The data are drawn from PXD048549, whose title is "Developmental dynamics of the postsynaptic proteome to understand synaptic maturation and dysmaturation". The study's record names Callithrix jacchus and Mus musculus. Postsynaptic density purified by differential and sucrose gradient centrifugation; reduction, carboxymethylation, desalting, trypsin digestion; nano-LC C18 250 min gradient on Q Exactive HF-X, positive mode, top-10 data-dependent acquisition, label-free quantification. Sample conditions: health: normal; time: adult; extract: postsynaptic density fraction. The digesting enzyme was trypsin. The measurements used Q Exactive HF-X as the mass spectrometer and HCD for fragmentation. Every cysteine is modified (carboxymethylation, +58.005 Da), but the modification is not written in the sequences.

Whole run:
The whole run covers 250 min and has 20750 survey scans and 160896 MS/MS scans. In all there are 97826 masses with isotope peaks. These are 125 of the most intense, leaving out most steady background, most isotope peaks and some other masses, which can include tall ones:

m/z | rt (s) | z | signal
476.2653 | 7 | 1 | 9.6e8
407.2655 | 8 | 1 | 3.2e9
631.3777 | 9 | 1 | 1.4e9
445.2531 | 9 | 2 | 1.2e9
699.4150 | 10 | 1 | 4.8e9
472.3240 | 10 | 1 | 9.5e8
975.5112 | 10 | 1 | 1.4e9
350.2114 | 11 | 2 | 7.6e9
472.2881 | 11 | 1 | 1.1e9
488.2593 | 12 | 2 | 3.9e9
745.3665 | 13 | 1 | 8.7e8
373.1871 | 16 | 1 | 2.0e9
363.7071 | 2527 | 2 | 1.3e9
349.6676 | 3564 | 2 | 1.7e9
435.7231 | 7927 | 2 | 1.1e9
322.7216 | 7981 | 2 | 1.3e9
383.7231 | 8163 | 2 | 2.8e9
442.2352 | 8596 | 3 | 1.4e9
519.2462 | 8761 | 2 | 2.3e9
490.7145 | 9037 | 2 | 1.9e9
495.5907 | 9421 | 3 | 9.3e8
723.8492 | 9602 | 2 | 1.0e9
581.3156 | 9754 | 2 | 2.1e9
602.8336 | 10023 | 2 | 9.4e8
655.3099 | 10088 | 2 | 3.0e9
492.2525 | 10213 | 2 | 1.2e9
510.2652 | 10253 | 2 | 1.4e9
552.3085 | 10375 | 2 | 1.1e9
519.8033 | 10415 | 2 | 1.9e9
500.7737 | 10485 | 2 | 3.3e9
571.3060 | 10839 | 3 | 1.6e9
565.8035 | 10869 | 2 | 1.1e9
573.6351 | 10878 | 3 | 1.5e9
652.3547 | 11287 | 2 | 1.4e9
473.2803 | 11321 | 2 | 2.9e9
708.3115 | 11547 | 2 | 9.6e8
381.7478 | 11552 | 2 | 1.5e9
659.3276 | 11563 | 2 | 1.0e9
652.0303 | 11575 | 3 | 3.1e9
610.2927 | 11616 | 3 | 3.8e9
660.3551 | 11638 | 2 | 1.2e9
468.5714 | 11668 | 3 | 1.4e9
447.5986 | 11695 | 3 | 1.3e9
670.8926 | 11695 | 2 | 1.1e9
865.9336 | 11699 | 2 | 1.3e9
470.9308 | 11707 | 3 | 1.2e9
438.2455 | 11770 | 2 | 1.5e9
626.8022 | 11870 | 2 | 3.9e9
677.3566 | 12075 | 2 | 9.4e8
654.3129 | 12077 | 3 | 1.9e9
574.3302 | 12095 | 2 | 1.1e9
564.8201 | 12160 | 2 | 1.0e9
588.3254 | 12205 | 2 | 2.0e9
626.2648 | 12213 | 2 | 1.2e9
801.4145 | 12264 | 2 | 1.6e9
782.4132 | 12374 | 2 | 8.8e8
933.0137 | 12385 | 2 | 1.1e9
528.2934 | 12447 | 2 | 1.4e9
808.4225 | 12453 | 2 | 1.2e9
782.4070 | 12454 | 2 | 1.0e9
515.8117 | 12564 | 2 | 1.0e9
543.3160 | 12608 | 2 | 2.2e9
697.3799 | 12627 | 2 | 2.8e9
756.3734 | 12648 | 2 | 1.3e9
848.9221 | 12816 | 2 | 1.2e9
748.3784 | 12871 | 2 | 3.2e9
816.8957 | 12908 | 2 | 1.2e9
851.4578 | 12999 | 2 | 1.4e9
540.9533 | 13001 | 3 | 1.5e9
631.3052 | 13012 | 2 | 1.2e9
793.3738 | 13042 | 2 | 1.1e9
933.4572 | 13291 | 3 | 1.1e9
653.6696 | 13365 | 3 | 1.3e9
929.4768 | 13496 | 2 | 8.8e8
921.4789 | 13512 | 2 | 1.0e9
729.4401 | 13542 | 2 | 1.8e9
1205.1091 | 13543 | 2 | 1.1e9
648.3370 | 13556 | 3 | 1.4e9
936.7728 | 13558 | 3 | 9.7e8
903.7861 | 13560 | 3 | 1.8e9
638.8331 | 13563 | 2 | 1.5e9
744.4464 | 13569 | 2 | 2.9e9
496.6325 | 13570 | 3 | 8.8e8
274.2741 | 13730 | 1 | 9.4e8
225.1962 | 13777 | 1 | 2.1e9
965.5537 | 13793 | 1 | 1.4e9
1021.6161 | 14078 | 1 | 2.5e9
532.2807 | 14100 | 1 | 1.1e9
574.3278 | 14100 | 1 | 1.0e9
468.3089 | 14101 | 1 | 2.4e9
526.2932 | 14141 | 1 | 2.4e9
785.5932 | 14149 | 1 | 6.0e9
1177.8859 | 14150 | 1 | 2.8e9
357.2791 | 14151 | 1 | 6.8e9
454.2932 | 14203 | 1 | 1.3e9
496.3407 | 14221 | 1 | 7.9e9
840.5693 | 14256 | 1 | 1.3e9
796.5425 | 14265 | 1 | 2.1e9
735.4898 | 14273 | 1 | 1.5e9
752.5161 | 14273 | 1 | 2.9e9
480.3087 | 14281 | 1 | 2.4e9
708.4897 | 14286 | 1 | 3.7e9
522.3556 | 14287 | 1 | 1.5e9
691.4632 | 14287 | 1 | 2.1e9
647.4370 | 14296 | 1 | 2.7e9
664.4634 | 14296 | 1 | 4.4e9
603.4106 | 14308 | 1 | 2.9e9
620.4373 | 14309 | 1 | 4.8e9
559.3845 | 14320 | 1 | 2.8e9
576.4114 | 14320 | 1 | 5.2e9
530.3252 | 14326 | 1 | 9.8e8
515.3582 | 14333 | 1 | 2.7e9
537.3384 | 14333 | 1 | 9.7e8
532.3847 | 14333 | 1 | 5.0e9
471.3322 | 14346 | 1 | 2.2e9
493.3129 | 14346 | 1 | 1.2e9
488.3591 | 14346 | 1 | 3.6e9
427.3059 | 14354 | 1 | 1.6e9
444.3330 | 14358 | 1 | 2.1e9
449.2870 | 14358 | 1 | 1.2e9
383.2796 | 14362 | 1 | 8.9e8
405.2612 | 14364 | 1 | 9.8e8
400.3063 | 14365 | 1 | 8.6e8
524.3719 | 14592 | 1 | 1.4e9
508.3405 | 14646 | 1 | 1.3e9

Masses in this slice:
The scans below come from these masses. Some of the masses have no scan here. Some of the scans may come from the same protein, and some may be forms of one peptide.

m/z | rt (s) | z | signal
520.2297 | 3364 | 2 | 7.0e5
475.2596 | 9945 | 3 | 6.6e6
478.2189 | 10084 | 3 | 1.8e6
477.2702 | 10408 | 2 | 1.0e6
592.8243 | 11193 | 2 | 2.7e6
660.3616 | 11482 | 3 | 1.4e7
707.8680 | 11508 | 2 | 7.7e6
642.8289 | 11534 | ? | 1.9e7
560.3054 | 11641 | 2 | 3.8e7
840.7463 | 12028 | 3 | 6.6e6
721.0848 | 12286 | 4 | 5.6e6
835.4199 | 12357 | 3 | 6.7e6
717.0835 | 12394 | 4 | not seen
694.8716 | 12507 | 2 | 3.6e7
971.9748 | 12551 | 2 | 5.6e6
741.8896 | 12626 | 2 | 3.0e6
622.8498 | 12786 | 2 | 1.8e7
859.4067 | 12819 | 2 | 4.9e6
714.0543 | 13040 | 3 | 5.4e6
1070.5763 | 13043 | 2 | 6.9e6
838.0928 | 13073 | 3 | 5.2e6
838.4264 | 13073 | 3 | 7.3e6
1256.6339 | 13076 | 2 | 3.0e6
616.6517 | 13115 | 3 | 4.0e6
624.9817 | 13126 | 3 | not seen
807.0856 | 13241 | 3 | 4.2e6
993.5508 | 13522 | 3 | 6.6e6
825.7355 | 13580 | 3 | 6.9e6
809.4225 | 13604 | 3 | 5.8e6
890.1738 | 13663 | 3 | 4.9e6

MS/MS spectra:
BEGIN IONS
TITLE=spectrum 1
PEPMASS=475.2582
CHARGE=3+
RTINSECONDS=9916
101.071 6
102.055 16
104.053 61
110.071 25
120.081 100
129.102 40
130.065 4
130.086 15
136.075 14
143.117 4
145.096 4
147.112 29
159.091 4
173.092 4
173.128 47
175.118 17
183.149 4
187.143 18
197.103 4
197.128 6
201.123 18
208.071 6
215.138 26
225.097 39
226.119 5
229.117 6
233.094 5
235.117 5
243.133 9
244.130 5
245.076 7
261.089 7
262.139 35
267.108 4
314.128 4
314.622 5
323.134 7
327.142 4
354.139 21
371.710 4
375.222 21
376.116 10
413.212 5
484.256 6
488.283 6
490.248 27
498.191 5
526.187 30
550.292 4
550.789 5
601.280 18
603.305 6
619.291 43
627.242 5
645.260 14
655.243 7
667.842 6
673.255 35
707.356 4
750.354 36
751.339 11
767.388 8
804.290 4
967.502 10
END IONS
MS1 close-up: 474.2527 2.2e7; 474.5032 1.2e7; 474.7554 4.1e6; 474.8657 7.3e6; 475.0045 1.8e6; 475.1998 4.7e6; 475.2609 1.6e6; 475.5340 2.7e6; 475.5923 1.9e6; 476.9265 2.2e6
Interpretation: LETLSLNNNHLR
Reliability: highly likely, 90%
Other possibilities: nothing close
Source protein: Leucine-rich repeat-containing protein 57 (LRRC57, U3FXN8)
Fragment annotation: {"175.118": "y1", "767.388": "y6", "967.502": "y8", "484.256": "y8 2+", "243.133": "b2", "215.138": "a2", "102.055": "imm(E)", "110.071": "imm(H)"}

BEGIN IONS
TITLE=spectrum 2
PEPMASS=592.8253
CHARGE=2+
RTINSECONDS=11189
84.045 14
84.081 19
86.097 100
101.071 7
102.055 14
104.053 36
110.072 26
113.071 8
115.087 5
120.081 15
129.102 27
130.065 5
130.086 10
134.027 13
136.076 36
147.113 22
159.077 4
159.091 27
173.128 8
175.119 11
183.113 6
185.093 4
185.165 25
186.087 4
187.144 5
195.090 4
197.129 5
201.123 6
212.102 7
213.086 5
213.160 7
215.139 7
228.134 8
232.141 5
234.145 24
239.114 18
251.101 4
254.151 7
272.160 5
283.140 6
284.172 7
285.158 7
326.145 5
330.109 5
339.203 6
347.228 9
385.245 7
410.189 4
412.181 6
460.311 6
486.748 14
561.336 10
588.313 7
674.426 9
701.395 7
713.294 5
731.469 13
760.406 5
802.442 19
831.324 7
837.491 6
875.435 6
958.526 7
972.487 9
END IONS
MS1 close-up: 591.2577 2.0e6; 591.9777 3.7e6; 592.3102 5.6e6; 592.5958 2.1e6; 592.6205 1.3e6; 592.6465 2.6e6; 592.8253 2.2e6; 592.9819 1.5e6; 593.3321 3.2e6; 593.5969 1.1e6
Interpretation: IVPDEIEEIK
Reliability: highly likely, 90%
Other possibilities: nothing close
Source protein: Gephyrin (Gphn, Q8BUV3, Mus musculus)
Fragment annotation: {"147.113": "y1", "760.406": "y6", "875.435": "y7", "972.487": "y8", "486.748": "y8 2+", "213.160": "b2", "129.102": "y1-H2O", "130.086": "y1-NH3", "185.165": "a2", "713.294": "int. PDEIEE", "84.045": "imm(E-H2O)", "84.081": "imm(K-NH3)", "86.097": "imm(L/I)", "102.055": "imm(E)"}
Probable second peptide in the scan: LNGVTLNLEGR, 2+, precursor 593.33. Ions: y1 175.119, b2 228.134, y2 232.141, b3 285.158, y5 588.313, y6 701.395, y7 802.442, y9 958.526

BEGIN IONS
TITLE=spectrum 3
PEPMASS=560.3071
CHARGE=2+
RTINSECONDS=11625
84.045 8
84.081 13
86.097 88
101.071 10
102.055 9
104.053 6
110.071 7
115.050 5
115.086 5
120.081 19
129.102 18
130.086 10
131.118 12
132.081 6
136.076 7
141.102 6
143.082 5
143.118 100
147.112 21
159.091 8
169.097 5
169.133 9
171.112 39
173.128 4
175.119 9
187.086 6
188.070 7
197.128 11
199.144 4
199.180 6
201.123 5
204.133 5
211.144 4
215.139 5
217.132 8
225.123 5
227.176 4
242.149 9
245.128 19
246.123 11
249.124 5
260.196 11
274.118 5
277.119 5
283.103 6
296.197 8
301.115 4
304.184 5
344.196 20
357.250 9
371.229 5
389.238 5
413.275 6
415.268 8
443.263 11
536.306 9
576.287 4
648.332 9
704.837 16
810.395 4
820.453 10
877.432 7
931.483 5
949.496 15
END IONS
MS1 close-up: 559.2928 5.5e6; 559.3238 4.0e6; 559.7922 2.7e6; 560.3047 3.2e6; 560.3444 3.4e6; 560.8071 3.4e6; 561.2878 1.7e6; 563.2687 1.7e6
Interpretation: AVEGNLFEIK
Reliability: almost certain, 99%
Other possibilities: nothing close
Source protein: Leucine-rich repeat-containing protein 57 (LRRC57, U3FXN8)
Fragment annotation: {"147.112": "y1", "260.196": "y2", "389.238": "y3", "536.306": "y4", "820.453": "y7", "949.496": "y8", "171.112": "b2", "129.102": "y1-H2O", "130.086": "y1-NH3", "371.229": "y3-H2O", "931.483": "y8-H2O", "143.118": "a2", "249.124": "int. FE-CO", "277.119": "int. FE", "283.103": "int. EGN-H2O", "301.115": "int. EGN", "84.045": "imm(E-H2O)", "84.081": "imm(K-NH3)", "86.097": "imm(L/I)", "102.055": "imm(E)", "120.081": "imm(F)"}

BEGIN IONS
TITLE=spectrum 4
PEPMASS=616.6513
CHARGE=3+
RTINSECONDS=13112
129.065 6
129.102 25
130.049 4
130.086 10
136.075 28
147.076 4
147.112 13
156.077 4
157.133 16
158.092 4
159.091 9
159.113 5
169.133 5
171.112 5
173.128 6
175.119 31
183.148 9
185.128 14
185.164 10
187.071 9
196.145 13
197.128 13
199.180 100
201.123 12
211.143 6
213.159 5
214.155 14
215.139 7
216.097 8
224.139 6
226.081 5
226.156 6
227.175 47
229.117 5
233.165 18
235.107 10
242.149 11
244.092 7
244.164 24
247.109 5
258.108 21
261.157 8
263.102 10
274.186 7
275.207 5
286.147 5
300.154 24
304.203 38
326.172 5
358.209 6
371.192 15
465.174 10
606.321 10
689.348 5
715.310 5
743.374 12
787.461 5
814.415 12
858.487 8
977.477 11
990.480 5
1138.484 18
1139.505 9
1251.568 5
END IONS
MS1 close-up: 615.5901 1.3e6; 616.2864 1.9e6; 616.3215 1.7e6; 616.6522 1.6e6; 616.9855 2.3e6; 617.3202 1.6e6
Interpretation: LILADALCYAHTFNPK
Reliability: almost certain, 99%
Other possibilities: nothing close
Source protein: Cytosol aminopeptidase (Lap3, Q9CPY7, Mus musculus)
Fragment annotation: {"147.112": "y1", "244.164": "y2", "358.209": "y3", "606.321": "y5", "743.374": "y6", "814.415": "y7", "977.477": "y8", "1138.484": "y9", "1251.568": "y10", "227.175": "b2", "129.102": "y1-H2O", "130.086": "y1-NH3", "199.180": "a2", "258.108": "int. ADA", "300.154": "int. LAD", "371.192": "int. LADA", "136.075": "imm(Y)"}

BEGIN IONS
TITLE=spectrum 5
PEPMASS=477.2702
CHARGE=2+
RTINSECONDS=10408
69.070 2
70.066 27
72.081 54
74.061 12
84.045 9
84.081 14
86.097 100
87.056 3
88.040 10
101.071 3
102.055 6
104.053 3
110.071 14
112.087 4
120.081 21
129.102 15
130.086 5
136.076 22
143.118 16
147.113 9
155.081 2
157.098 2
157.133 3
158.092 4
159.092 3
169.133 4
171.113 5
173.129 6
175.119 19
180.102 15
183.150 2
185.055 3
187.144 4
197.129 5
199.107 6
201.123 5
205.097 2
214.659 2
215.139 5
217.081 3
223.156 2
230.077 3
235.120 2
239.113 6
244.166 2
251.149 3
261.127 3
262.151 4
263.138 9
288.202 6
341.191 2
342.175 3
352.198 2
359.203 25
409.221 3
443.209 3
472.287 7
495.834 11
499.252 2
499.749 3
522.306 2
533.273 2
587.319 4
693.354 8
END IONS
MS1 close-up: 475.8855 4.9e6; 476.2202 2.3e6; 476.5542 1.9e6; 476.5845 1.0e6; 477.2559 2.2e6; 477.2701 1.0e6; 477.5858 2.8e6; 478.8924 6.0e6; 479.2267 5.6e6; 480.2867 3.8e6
Interpretation: unassigned

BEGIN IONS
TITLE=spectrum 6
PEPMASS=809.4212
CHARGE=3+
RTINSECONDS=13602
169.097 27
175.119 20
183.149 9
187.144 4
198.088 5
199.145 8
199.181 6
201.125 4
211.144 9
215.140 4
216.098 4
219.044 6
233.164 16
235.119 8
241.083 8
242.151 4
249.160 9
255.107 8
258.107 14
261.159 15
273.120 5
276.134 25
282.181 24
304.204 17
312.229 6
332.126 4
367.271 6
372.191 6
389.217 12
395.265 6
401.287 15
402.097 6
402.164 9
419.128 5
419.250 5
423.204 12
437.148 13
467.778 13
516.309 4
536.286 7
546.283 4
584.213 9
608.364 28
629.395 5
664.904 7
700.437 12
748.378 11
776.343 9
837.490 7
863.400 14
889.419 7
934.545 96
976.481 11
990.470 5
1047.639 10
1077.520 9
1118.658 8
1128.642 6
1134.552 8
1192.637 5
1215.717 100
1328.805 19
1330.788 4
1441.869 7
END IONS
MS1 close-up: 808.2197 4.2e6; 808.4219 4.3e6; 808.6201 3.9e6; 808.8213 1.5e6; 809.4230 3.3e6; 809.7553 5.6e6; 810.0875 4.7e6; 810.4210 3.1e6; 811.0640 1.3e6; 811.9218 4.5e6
Interpretation: GSQECFQFILPALPHAIDLLR
Reliability: almost certain, 99%
Other possibilities: nothing close
Source protein: Gephyrin (Gphn, Q8BUV3, Mus musculus)
Fragment annotation: {"175.119": "y1", "401.287": "y3", "516.309": "y4", "629.395": "y5", "700.437": "y6", "837.490": "y7", "419.250": "y7 2+", "934.545": "y8", "467.778": "y8 2+", "1047.639": "y9", "1118.658": "y10", "1215.717": "y11", "608.364": "y11 2+", "1328.805": "y12", "664.904": "y12 2+", "1441.869": "y13", "273.120": "b3", "402.164": "b4", "255.107": "b3-H2O", "169.097": "int. PA", "183.149": "int. LP-CO", "198.088": "int. SQ-H2O", "211.144": "int. LP", "216.098": "int. SQ", "233.164": "int. FI-CO", "235.119": "int. PH", "258.107": "int. QE", "261.159": "int. FI", "276.134": "int. FQ", "282.181": "int. LPA", "389.217": "int. QFI", "395.265": "int. ILPA", "423.204": "int. FQF", "437.148": "int. CFQ", "536.286": "int. FQFI", "584.213": "int. CFQF"}

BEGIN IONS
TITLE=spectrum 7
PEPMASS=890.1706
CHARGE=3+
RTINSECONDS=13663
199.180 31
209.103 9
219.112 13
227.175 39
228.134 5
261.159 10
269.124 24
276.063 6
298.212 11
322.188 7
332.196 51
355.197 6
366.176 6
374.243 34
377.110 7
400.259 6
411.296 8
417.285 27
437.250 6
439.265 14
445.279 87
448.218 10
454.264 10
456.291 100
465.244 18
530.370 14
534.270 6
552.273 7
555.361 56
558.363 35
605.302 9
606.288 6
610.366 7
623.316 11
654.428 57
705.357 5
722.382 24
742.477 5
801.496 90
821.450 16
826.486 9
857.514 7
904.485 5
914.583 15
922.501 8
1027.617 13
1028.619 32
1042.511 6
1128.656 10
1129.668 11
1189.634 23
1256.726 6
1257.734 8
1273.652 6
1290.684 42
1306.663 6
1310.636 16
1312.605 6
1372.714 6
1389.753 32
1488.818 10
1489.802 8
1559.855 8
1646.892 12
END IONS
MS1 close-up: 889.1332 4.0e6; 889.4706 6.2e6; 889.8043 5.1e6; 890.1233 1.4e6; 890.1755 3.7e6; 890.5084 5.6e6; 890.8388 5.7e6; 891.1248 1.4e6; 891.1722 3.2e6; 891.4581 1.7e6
Interpretation: IIFALPGNPVSAVVTCNLFVVPALR
Reliability: almost certain, 99%
Other possibilities: nothing close
Source protein: Gephyrin (Gphn, Q8BUV3, Mus musculus)
Fragment annotation: {"456.291": "y4", "555.361": "y5", "654.428": "y6", "801.496": "y7", "914.583": "y8", "1028.619": "y9", "1189.634": "y10", "1290.684": "y11", "1389.753": "y12", "1488.818": "y13", "1559.855": "y14", "1646.892": "y15", "227.175": "b2", "374.243": "b3", "445.279": "b4", "558.363": "b5", "826.486": "b8", "439.265": "y4-NH3", "1273.652": "y11-NH3", "1372.714": "y12-NH3", "199.180": "a2", "417.285": "a4", "530.370": "a5", "219.112": "int. FA", "228.134": "int. NL", "261.159": "int. IF", "269.124": "int. PGN", "276.063": "int. CN", "332.196": "int. IFA", "355.197": "int. PVSA", "366.176": "int. PGNP", "377.110": "int. TCN", "454.264": "int. PVSAV", "465.244": "int. PGNPV", "552.273": "int. PGNPVS"}
Probable second peptide in the scan: AHITLGCAADVEAVQTGLDLLEIVR, 3+, precursor 889.14. Ions: b2 209.103, b3 322.188, y6 742.477, y9 1027.617, y10 1128.656

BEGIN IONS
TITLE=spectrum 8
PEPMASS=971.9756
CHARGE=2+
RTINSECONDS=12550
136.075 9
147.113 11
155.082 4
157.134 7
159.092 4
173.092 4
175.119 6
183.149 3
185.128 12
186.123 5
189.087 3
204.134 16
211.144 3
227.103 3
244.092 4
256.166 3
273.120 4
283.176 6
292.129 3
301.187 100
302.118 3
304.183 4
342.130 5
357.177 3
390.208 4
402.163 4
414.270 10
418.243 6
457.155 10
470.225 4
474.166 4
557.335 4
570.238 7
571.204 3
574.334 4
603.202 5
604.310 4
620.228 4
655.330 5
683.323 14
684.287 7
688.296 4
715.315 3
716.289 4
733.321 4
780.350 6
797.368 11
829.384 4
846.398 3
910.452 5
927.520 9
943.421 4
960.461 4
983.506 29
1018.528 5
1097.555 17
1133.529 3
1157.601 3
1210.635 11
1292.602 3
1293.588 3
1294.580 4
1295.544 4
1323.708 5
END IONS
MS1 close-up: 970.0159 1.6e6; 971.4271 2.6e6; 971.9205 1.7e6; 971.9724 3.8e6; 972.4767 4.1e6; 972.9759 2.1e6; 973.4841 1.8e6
Interpretation: MSTGNELLNPEDDLLPGK
Reliability: highly likely, 90%
Other possibilities: nothing close
Source protein: Gephyrin (Gphn, Q8BUV3, Mus musculus)
Fragment annotation: {"147.113": "y1", "204.134": "y2", "301.187": "y3", "414.270": "y4", "983.506": "y9", "1097.555": "y10", "1210.635": "y11", "1323.708": "y12", "620.228": "b6", "733.321": "b7", "846.398": "b8", "960.461": "b9", "186.123": "y2-H2O", "283.176": "y3-H2O", "302.118": "b3-H2O", "474.166": "b5-NH3", "603.202": "b6-NH3", "715.315": "b7-H2O", "716.289": "b7-NH3", "829.384": "b8-NH3", "943.421": "b9-NH3", "292.129": "a3", "155.082": "int. PG", "183.149": "int. LP-CO", "189.087": "int. ST", "211.144": "int. LP", "227.103": "int. PE", "244.092": "int. NE", "273.120": "int. TGN", "342.130": "int. PED", "357.177": "int. NEL", "402.163": "int. TGNE", "457.155": "int. PEDD", "570.238": "int. PEDDL", "683.323": "int. PEDDLL"}

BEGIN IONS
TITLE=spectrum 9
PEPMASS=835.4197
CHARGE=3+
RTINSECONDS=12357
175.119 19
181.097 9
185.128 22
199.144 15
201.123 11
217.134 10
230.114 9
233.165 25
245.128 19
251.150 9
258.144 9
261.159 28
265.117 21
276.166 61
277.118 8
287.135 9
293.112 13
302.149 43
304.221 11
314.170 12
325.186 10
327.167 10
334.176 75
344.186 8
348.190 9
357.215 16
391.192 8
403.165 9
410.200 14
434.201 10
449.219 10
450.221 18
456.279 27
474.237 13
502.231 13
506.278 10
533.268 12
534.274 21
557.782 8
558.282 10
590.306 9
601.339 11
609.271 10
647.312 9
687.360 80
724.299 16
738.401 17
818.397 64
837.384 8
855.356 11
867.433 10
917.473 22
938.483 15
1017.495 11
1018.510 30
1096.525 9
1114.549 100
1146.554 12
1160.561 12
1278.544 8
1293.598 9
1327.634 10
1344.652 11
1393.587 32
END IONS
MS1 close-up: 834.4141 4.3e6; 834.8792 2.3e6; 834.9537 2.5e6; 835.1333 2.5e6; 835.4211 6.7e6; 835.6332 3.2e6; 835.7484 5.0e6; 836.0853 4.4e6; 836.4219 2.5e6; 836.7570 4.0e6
Interpretation: FIIGESQAGEQPTQTVMPGQVMR
Reliability: highly likely, 90%
Other possibilities: nothing close
Source protein: Gephyrin (Gphn, Q8BUV3, Mus musculus)
Fragment annotation: {"175.119": "y1", "590.306": "y5", "687.360": "y6", "344.186": "y6 2+", "818.397": "y7", "917.473": "y8", "1018.510": "y9", "1146.554": "y10", "1344.652": "y12", "261.159": "b2", "1160.561": "b11", "1327.634": "y12-NH3", "233.165": "a2", "287.135": "int. SQA", "327.167": "int. QPT"}
Probable second peptide in the scan: ALYESEENCEVDPIKCTASSLAEHQANLR, 4+, precursor 834.88. Ions: b2 185.128, b3 348.190, y5 601.339, y6 738.401, y8 938.483

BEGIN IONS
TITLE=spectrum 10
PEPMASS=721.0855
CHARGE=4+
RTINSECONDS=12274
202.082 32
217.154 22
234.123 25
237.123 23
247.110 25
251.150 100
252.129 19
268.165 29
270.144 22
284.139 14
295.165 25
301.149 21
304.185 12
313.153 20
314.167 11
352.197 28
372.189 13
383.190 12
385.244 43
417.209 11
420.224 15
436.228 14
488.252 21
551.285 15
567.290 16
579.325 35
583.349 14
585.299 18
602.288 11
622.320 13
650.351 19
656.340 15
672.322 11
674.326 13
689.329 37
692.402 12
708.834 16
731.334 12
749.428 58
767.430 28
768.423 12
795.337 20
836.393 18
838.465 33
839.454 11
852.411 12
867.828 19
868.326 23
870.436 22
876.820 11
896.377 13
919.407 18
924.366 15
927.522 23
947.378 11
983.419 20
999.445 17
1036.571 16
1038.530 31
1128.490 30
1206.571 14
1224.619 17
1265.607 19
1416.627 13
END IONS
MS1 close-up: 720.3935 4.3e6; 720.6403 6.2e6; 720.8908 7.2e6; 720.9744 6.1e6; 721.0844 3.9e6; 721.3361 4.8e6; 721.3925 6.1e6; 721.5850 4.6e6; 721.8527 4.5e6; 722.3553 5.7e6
Interpretation: CILTWHHQEPLPWAQSTGNQM[Oxidation]SSR
Reliability: about even, 60%
Other possibilities: nothing close
Source protein: Gephyrin (Gphn, Q8BUV3, Mus musculus), if the peptide is right
Fragment annotation: {"795.337": "y7", "896.377": "y8", "983.419": "y9", "708.834": "b11 2+", "674.326": "y6-CH4SO", "247.110": "a2"}

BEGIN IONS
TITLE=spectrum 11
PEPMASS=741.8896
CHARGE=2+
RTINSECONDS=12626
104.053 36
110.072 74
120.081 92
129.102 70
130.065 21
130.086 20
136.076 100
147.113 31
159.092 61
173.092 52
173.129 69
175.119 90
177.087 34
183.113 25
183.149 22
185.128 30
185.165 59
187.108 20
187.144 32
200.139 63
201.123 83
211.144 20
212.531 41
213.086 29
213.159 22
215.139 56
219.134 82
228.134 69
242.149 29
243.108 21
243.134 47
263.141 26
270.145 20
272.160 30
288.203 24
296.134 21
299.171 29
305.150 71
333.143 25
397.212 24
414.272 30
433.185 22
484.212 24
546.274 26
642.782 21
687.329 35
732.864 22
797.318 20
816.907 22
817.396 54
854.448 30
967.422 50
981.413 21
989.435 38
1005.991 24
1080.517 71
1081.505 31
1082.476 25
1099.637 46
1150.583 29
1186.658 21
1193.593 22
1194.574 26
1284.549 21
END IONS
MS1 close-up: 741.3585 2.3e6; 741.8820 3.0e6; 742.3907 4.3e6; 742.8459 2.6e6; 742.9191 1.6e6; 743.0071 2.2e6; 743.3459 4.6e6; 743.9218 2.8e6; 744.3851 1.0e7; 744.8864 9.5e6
Interpretation: GTHMGPSEIGLLATV
Reliability: more likely than not, 75%
Other possibilities: nothing close
Source protein: Gephyrin (Gphn, Q8BUV3, Mus musculus), if the peptide is right
Fragment annotation: {"219.134": "y2", "296.134": "b3", "797.318": "b8", "967.422": "b10", "484.212": "b10 2+", "1080.517": "b11", "1193.593": "b12", "201.123": "y2-H2O", "272.160": "y3-H2O", "732.864": "precursor-H2O 2+", "104.053": "imm(M)", "110.072": "imm(H)"}

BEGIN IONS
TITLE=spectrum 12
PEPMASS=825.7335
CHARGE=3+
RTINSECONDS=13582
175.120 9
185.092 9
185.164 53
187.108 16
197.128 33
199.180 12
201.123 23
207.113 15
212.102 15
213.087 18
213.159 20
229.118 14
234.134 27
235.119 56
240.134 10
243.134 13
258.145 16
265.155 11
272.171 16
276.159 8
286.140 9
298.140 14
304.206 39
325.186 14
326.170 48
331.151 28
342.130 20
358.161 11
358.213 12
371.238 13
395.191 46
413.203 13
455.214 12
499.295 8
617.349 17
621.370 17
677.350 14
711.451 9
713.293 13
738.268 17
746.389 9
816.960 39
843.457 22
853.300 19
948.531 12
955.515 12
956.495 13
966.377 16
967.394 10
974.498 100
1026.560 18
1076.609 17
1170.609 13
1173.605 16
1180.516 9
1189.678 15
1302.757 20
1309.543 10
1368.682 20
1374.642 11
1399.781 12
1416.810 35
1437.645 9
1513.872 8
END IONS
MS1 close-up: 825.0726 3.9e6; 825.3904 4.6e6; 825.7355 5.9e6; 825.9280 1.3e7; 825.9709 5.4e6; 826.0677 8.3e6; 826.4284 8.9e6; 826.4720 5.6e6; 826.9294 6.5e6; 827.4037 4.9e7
Interpretation: IVPDEIEEIKETLIDWCDEK
Reliability: highly likely, 90%
Other possibilities: nothing close
Source protein: Gephyrin (Gphn, Q8BUV3, Mus musculus)
Fragment annotation: {"276.159": "y2", "738.268": "y5", "853.300": "y6", "966.377": "y7", "1180.516": "y9", "1309.543": "y10", "1437.645": "y11", "213.159": "b2", "258.145": "y2-H2O", "746.389": "b13-H2O 2+", "185.164": "a2"}

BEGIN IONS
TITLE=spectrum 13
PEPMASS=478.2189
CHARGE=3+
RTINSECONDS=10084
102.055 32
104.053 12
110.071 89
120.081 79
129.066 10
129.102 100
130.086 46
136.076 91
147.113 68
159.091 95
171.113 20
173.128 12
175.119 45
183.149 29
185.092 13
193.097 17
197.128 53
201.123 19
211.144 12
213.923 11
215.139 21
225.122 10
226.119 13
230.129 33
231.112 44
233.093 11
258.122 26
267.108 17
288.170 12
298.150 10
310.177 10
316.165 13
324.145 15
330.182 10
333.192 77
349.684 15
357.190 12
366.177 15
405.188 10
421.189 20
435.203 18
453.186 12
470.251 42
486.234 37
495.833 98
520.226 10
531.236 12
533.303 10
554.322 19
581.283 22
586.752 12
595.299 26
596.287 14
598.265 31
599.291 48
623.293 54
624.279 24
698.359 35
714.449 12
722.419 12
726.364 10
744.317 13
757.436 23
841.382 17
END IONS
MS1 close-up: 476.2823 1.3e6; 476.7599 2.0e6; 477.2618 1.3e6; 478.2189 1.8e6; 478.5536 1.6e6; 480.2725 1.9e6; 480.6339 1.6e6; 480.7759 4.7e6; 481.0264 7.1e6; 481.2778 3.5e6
Interpretation: ELEGYDKYMER
Reliability: almost certain, 99%
Other possibilities: nothing close
Source protein: Leucine-rich repeat-containing protein 57 (LRRC57, U3FXN8)
Fragment annotation: {"175.119": "y1", "435.203": "y3", "598.265": "y4", "726.364": "y5", "841.382": "y6", "421.189": "y6 2+", "531.236": "y8 2+", "586.752": "y9-H2O 2+", "225.122": "b2-H2O", "102.055": "a1", "215.139": "a2", "104.053": "imm(M)", "136.076": "imm(Y)"}

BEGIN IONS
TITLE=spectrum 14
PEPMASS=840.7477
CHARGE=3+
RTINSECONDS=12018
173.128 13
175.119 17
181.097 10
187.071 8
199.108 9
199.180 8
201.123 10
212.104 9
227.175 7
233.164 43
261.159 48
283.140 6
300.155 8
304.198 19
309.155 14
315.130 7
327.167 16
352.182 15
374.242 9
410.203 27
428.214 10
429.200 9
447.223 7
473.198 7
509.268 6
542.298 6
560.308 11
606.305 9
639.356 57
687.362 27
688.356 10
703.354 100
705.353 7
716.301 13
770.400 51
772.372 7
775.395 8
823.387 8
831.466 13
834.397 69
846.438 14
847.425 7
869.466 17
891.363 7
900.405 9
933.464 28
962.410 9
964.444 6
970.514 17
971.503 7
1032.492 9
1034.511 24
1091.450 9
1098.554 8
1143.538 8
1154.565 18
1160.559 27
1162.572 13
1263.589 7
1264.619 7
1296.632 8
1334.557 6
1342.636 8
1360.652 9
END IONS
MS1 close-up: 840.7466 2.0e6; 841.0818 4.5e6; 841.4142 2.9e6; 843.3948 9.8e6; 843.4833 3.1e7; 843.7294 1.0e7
Compared with scan 9, this peptide measures about 15.98 Da heavier. Shared peaks include scan 9's b2, b11 and y1. Moved by the same mass, divided by the ion's charge: scan 9's y6 to 703.354, y6 2+ to 352.182, y7 to 834.397, y8 to 933.464, y9 to 1034.511.
Interpretation: FIIGESQAGEQPTQTVMPGQVM[Oxidation]R
Reliability: almost certain, 99%
Other possibilities: nothing close
Source protein: Gephyrin (Gphn, Q8BUV3, Mus musculus)
Fragment annotation: {"175.119": "y1", "606.305": "y5", "703.354": "y6", "352.182": "y6 2+", "834.397": "y7", "933.464": "y8", "1034.511": "y9", "1162.572": "y10", "261.159": "b2", "374.242": "b3", "560.308": "b5", "775.395": "b7", "846.438": "b8", "1032.492": "b10", "1160.559": "b11", "639.356": "y6-CH4SO", "770.400": "y7-CH4SO", "869.466": "y8-CH4SO", "970.514": "y9-CH4SO", "542.298": "b5-H2O", "1143.538": "b11-NH3", "233.164": "a2", "173.128": "int. TV-CO", "181.097": "int. PT-H2O", "187.071": "int. GE", "199.108": "int. PT", "199.180": "int. II-CO", "201.123": "int. TV", "227.175": "int. II", "283.140": "int. PGQ", "300.155": "int. IGE", "309.155": "int. QPT-H2O", "315.130": "int. GEQ", "327.167": "int. QPT", "428.214": "int. PTQT"}

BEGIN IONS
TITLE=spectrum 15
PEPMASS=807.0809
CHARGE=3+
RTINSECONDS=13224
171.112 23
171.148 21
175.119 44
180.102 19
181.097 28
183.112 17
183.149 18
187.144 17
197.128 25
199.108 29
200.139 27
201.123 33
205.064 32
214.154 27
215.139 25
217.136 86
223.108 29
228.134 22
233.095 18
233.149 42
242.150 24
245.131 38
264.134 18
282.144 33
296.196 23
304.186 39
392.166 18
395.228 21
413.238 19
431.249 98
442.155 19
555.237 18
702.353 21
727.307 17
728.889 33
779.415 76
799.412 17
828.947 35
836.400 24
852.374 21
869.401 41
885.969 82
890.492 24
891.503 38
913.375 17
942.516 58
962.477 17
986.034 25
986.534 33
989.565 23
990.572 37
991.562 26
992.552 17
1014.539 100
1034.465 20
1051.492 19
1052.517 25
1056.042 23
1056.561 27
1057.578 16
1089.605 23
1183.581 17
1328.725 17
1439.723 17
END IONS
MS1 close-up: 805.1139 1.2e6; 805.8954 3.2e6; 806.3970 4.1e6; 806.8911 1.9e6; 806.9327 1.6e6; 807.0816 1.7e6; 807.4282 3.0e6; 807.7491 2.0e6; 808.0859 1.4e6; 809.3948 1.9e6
Interpretation: MLM[Oxidation]GSLNVTPLGMLSRPVCGIR
Reliability: highly likely, 90%
Other possibilities: nothing close
Source protein: Gephyrin (Gphn, Q8BUV3, Mus musculus)
Fragment annotation: {"175.119": "y1", "702.353": "y6", "728.889": "y13 2+", "779.415": "y14 2+", "828.947": "y15 2+", "885.969": "y16 2+", "942.516": "y17 2+", "986.034": "y18 2+", "1014.539": "y19 2+", "245.131": "b2", "392.166": "b3", "217.136": "a2", "986.534": "y18 2+ isotope"}

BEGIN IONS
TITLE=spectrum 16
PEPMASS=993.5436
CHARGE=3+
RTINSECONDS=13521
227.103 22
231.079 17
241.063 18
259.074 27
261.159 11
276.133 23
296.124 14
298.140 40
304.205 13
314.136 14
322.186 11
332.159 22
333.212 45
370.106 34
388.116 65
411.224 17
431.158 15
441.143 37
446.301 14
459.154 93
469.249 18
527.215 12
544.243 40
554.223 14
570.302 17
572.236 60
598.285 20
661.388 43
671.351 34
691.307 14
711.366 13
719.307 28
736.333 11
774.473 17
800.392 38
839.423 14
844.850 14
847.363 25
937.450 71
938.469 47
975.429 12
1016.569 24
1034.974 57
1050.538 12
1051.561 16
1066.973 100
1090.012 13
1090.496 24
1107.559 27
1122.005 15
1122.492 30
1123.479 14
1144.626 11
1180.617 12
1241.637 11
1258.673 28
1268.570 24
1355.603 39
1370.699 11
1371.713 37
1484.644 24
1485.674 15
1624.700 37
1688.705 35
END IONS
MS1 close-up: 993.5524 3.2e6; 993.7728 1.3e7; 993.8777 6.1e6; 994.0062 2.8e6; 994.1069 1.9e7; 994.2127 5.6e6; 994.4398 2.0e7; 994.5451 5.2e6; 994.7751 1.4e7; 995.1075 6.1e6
Interpretation: SIPDTVGQLQVIELNLNQNQISQISVK
Reliability: highly likely, 90%
Other possibilities: nothing close
Source protein: Leucine-rich repeat-containing protein 57 (LRRC57, U3FXN8)
Fragment annotation: {"333.212": "y3", "446.301": "y4", "661.388": "y6", "774.473": "y7", "1016.569": "y9", "1144.626": "y10", "1258.673": "y11", "1241.637": "y11-NH3"}

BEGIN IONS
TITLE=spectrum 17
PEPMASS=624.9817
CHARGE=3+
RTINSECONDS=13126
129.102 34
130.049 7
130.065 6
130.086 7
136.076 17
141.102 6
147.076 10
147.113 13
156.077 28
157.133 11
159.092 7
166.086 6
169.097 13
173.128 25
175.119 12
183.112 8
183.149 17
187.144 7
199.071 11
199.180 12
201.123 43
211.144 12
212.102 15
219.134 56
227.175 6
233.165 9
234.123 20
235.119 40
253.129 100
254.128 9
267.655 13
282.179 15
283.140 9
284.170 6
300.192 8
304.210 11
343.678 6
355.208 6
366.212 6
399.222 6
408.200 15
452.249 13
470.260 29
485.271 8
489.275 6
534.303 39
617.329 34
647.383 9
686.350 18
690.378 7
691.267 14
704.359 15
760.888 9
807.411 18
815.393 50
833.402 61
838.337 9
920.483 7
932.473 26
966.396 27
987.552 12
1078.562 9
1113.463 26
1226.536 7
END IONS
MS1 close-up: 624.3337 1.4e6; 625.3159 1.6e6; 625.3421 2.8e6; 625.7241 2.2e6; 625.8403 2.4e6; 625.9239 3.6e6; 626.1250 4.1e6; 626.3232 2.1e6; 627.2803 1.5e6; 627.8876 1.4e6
Interpretation: KGSQECFQFILPALPH
Reliability: almost certain, 99%
Other possibilities: nothing close
Source protein: Gephyrin (Gphn, Q8BUV3, Mus musculus)
Fragment annotation: {"156.077": "y1", "253.129": "y2", "366.212": "y3", "534.303": "y5", "267.655": "y5 2+", "647.383": "y6", "691.267": "b6", "838.337": "b7", "966.396": "b8", "1113.463": "b9", "1226.536": "b10", "235.119": "y2-H2O", "169.097": "b2-NH3", "282.179": "int. LPA"}

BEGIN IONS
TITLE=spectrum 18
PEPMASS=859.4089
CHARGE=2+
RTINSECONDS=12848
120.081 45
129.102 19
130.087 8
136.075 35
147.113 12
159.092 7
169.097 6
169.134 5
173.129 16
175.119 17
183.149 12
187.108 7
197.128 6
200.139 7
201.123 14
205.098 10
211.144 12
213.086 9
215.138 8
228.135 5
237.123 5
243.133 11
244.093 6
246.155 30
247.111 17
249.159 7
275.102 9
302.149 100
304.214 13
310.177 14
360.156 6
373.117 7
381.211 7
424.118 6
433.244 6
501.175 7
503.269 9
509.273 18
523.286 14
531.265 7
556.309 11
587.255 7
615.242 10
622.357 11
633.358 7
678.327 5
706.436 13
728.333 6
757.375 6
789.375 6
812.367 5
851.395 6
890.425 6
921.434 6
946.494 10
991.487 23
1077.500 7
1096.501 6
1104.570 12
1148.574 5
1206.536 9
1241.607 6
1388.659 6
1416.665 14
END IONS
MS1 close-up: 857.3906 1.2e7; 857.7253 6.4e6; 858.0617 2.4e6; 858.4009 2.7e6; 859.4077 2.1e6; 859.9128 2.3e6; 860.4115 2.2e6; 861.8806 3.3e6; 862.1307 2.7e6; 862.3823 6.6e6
Interpretation: CILTWHHQEPLPW
Reliability: almost certain, 99%
Other possibilities: nothing close
Source protein: Gephyrin (Gphn, Q8BUV3, Mus musculus)
Fragment annotation: {"205.098": "y1", "302.149": "y2", "275.102": "b2", "812.367": "b6", "1077.500": "b8", "1206.536": "b9", "1416.665": "b11", "757.375": "b12 2+", "247.111": "a2", "159.092": "imm(W)"}

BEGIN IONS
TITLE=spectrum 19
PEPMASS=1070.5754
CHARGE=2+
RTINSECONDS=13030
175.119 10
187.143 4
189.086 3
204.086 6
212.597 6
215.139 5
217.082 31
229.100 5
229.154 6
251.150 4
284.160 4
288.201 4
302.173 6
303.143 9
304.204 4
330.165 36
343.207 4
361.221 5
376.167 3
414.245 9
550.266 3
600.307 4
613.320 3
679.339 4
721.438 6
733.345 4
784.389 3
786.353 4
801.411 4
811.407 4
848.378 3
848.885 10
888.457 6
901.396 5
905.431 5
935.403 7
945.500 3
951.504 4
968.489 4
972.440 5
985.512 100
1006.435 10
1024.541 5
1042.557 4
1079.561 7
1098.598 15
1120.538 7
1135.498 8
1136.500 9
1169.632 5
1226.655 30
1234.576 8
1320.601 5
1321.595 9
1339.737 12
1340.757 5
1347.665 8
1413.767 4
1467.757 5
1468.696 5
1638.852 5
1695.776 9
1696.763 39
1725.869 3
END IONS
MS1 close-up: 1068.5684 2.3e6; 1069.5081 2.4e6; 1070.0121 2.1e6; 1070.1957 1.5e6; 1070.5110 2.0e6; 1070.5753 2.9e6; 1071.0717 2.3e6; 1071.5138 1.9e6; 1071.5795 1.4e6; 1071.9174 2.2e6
Interpretation: TLSLSGNQLGALPPQLCTLR
Reliability: almost certain, 99%
Other possibilities: nothing close
Source protein: Leucine-rich repeat-containing protein 57 (LRRC57, U3FXN8)
Fragment annotation: {"175.119": "y1", "288.201": "y2", "550.266": "y4", "888.457": "y7", "985.512": "y8", "1098.598": "y9", "1169.632": "y10", "1226.655": "y11", "1339.737": "y12", "1638.852": "y15", "1725.869": "y16", "215.139": "b2", "302.173": "b3", "801.411": "b8", "1042.557": "b11", "968.489": "y8-NH3", "284.160": "b3-H2O", "784.389": "b8-NH3", "1024.541": "b11-H2O", "187.143": "a2"}
Probable second peptide in the scan: SEIIPMFSNLASDEQDSVR, 2+, precursor 1069.51. Ions: b2 217.082, b3 330.165, y3 361.221, y6 733.345, y7 848.378, y8 935.403, y9 1006.435, y12 1320.601

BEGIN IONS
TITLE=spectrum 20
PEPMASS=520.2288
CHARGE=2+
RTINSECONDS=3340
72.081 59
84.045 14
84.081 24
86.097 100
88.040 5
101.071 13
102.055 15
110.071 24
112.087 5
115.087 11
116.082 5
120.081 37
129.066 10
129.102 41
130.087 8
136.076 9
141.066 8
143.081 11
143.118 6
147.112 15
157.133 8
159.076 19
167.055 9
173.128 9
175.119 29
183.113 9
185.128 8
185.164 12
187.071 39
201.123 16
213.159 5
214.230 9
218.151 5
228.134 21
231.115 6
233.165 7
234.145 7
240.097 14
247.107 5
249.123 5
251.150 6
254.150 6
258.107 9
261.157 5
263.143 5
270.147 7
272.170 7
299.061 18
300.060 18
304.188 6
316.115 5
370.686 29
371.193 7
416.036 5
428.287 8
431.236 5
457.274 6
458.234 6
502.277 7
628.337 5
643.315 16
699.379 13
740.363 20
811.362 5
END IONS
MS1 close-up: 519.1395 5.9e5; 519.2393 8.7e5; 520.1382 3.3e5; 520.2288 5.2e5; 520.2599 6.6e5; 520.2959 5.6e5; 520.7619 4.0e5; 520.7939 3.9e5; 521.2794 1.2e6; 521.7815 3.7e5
Interpretation: TVMVADCSR
Reliability: more likely than not, 65%
Other possibilities: ADENNGFGSK via the M+1 peak, less likely, 10%
Different peptides fit this precursor.
Source protein: F-box/WD repeat-containing protein 5 (Fbxw5, Q9QXW2, Mus musculus), if the peptide is right
Fragment annotation under the best match: {"175.119": "y1", "201.123": "b2", "431.236": "b4", "502.277": "b5", "183.113": "b2-H2O", "173.128": "a2", "72.081": "imm(V)", "88.040": "imm(D)", "112.087": "imm(R-NH3)"}

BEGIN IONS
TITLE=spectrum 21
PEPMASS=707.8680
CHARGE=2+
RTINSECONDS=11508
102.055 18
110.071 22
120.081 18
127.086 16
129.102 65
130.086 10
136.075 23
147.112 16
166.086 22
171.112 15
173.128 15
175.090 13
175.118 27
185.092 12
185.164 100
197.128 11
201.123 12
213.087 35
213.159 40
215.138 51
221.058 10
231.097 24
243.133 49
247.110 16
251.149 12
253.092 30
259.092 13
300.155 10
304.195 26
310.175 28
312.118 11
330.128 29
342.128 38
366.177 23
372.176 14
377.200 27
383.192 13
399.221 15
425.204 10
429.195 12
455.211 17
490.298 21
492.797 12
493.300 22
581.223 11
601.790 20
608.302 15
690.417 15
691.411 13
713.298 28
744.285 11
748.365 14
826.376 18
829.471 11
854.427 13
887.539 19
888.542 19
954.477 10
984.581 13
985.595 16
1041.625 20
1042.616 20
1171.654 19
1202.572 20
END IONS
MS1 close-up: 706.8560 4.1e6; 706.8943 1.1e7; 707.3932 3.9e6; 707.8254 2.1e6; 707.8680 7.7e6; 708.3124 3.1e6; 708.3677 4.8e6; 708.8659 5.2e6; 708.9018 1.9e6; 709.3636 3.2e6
Interpretation: IVPDEIEEIKET
Reliability: about even, 40%
Other possibilities: nothing close
Source protein: Gephyrin (Gphn, Q8BUV3, Mus musculus), if the peptide is right
Fragment annotation: {"377.200": "y3", "748.365": "y6", "1202.572": "y10", "601.790": "y10 2+", "213.159": "b2", "102.055": "y1-H2O", "231.097": "y2-H2O", "366.177": "y6-NH3 2+", "185.164": "a2", "342.128": "int. PDE", "372.176": "int. EIE", "455.211": "int. PDEI", "713.298": "int. PDEIEE"}

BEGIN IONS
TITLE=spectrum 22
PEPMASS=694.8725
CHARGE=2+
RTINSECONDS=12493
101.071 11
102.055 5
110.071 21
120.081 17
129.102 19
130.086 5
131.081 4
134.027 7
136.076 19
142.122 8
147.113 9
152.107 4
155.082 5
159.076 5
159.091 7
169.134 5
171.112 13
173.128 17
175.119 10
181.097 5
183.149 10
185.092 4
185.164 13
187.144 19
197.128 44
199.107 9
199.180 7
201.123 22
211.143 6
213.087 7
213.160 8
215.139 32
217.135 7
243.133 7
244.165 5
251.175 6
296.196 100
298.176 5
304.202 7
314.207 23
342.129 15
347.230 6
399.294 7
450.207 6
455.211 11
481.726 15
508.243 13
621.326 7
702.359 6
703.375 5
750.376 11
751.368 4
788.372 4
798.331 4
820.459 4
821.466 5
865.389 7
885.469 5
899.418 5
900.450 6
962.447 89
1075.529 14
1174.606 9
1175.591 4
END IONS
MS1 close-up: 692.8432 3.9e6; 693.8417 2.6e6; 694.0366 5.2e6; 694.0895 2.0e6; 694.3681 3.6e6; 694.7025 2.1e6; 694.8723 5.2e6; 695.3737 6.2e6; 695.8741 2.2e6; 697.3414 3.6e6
Interpretation: LTVLPDEICSLK
Reliability: almost certain, 99%
Other possibilities: nothing close
Source protein: Leucine-rich repeat-containing protein 57 (LRRC57, U3FXN8)
Fragment annotation: {"147.113": "y1", "347.230": "y3", "508.243": "y4", "621.326": "y5", "750.376": "y6", "865.389": "y7", "962.447": "y8", "481.726": "y8 2+", "1075.529": "y9", "1174.606": "y10", "215.139": "b2", "314.207": "b3", "129.102": "y1-H2O", "130.086": "y1-NH3", "197.128": "b2-H2O", "296.196": "b3-H2O", "187.144": "a2", "173.128": "int. TV-CO", "183.149": "int. LP-CO", "185.092": "int. PD-CO", "185.164": "int. VL-CO", "201.123": "int. TV", "211.143": "int. LP", "213.087": "int. PD", "213.160": "int. VL", "243.133": "int. EI", "342.129": "int. PDE", "455.211": "int. LPDE", "102.055": "imm(E)"}

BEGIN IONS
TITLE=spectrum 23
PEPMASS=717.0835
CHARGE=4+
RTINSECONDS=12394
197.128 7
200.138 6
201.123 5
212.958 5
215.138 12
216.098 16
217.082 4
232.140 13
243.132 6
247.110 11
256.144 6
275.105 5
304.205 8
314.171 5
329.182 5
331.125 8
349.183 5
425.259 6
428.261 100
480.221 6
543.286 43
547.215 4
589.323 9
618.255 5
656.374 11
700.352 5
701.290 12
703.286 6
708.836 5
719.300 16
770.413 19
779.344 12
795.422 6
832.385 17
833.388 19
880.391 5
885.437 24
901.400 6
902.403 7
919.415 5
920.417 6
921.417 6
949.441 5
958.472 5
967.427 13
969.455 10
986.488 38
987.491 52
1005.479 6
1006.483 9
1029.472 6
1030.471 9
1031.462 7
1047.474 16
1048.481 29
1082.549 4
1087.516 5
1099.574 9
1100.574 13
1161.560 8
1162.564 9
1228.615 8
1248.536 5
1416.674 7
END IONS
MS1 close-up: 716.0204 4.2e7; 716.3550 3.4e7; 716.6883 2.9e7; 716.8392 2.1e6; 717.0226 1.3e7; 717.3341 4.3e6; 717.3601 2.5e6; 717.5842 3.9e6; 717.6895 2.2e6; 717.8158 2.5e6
Interpretation: CILTWHHQEPLPWAQSTGNQMSSR
Reliability: highly likely, 90%
Other possibilities: nothing close
Source protein: Gephyrin (Gphn, Q8BUV3, Mus musculus)
Fragment annotation: {"349.183": "y3", "480.221": "y4", "779.344": "y7", "880.391": "y8", "967.427": "y9", "275.105": "b2", "949.441": "b7", "1416.674": "b11", "708.836": "b11 2+", "247.110": "a2"}

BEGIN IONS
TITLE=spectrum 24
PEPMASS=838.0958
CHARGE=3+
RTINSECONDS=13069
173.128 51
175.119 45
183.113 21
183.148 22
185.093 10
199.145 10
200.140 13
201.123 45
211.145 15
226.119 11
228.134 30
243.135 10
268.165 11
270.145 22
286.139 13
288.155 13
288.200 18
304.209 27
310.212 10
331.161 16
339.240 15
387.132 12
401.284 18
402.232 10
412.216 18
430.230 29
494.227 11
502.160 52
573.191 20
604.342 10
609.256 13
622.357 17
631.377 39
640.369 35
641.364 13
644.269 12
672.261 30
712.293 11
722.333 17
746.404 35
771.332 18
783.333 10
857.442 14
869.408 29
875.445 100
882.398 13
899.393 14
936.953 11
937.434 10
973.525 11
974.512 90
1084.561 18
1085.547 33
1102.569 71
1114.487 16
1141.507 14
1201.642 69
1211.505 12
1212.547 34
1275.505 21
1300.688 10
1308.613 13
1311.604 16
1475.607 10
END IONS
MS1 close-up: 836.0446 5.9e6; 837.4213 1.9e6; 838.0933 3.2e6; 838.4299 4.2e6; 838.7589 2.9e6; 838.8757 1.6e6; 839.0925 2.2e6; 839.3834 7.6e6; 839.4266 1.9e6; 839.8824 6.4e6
Interpretation: VTTGAPIPCGADAVVQVEDTELIR
Reliability: almost certain, 99%
Other possibilities: nothing close
Source protein: Gephyrin (Gphn, Q8BUV3, Mus musculus)
Fragment annotation: {"175.119": "y1", "288.200": "y2", "401.284": "y3", "631.377": "y5", "746.404": "y6", "875.445": "y7", "974.512": "y8", "1102.569": "y9", "1201.642": "y10", "936.953": "y17 2+", "201.123": "b2", "430.230": "b5", "640.369": "b7", "1141.507": "b12", "1212.547": "b13", "1311.604": "b14", "857.442": "y7-H2O", "1084.561": "y9-H2O", "1085.547": "y9-NH3", "183.113": "b2-H2O", "412.216": "b5-H2O", "622.357": "b7-H2O", "937.434": "b10-H2O", "173.128": "a2", "402.232": "a5", "183.148": "int. PI-CO", "199.145": "int. VV", "200.140": "int. VQ-CO", "211.145": "int. PI", "226.119": "int. GAP", "228.134": "int. VQ", "243.135": "int. EL", "286.139": "int. DAV", "331.161": "int. TTGA", "387.132": "int. PCGA", "502.160": "int. PCGAD"}

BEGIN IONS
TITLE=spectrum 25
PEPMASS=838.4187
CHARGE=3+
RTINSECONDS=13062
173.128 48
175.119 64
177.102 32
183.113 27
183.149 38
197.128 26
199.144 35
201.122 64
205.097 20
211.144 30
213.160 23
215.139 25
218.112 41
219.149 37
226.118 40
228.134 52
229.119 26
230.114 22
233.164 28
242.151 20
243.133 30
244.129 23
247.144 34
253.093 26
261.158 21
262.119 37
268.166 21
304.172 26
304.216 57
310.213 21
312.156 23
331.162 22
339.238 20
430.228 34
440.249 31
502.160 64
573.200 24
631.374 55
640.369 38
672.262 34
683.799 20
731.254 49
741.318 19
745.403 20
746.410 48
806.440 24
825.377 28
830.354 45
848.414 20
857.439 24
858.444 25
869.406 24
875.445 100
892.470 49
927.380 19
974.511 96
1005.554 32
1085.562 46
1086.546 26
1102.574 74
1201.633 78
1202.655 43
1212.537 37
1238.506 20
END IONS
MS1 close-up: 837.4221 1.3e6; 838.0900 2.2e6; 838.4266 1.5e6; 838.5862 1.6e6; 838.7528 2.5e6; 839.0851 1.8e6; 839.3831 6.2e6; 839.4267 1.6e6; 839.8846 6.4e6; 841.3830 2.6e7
Interpretation: VTTGAPIPCGADAVVQVEDTELIR via the M+1 peak
Reliability: highly likely, 90%
Other possibilities: nothing close
Source protein: Gephyrin (Gphn, Q8BUV3, Mus musculus)
Fragment annotation: {"175.119": "y1", "631.374": "y5", "746.410": "y6", "875.445": "y7", "974.511": "y8", "1102.574": "y9", "1201.633": "y10", "201.122": "b2", "430.228": "b5", "640.369": "b7", "1212.537": "b13", "857.439": "y7-H2O", "1085.562": "y9-NH3", "183.113": "b2-H2O", "173.128": "a2", "226.118": "int. GAP", "230.114": "int. TGA", "331.162": "int. TTGA", "502.160": "int. PCGAD", "858.444": "y7-H2O isotope"}

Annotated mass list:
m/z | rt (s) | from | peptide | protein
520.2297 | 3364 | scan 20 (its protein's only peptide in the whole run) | TVMVADCSR (uncertain) | Fbxw5, if the peptide is right (rests on one peptide)
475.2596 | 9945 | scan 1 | LETLSLNNNHLR | LRRC57
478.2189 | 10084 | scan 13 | ELEGYDKYMER | LRRC57
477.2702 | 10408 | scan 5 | unassigned | -
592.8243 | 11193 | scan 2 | IVPDEIEEIK | Gphn
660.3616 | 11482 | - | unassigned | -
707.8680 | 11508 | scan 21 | IVPDEIEEIKET (only a guess) | Gphn, if the peptide is right
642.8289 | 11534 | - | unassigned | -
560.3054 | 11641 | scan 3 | AVEGNLFEIK | LRRC57
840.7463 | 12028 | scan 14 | FIIGESQAGEQPTQTVMPGQVM[Oxidation]R | Gphn
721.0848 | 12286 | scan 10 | CILTWHHQEPLPWAQSTGNQM[Oxidation]SSR (uncertain) | Gphn, if the peptide is right
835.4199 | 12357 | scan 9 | FIIGESQAGEQPTQTVMPGQVMR | Gphn
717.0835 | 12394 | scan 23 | CILTWHHQEPLPWAQSTGNQMSSR | Gphn
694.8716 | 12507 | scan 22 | LTVLPDEICSLK | LRRC57
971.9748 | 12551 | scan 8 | MSTGNELLNPEDDLLPGK | Gphn
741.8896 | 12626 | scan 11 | GTHMGPSEIGLLATV (uncertain) | Gphn, if the peptide is right
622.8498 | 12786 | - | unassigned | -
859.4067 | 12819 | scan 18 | CILTWHHQEPLPW | Gphn
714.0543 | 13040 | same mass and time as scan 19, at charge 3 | TLSLSGNQLGALPPQLCTLR | LRRC57
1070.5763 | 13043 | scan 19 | TLSLSGNQLGALPPQLCTLR | LRRC57
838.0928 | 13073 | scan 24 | VTTGAPIPCGADAVVQVEDTELIR | Gphn
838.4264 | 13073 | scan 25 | VTTGAPIPCGADAVVQVEDTELIR via the M+1 peak | Gphn
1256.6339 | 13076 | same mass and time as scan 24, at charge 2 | VTTGAPIPCGADAVVQVEDTELIR | Gphn
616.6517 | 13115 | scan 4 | LILADALCYAHTFNPK | Lap3
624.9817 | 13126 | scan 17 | KGSQECFQFILPALPH | Gphn
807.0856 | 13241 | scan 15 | MLM[Oxidation]GSLNVTPLGMLSRPVCGIR | Gphn
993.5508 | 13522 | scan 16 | SIPDTVGQLQVIELNLNQNQISQISVK | LRRC57
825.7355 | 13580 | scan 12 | IVPDEIEEIKETLIDWCDEK | Gphn
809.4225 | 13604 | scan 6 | GSQECFQFILPALPHAIDLLR | Gphn
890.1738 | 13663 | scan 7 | IIFALPGNPVSAVVTCNLFVVPALR | Gphn

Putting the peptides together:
- Scans 1, 3, 13, 16, 19 and 22: 6 peptides of Leucine-rich repeat-containing protein 57 (LRRC57, U3FXN8). These scans cover residues 74-85, 87-98, 112-131, 145-171, 207-216 and 220-230 of its 239 residues.
- Scans 2, 6, 7, 8, 9, 12, 14, 15, 17, 18, 23, 24 and 25: 11 peptides of Gephyrin (Gphn, Q8BUV3, Mus musculus). These scans cover residues 58-77, 115-136, 149-170, 421-467, 537-554, 653-677 and 709-732 of its 769 residues. Scans 10, 11 and 21 may belong here too.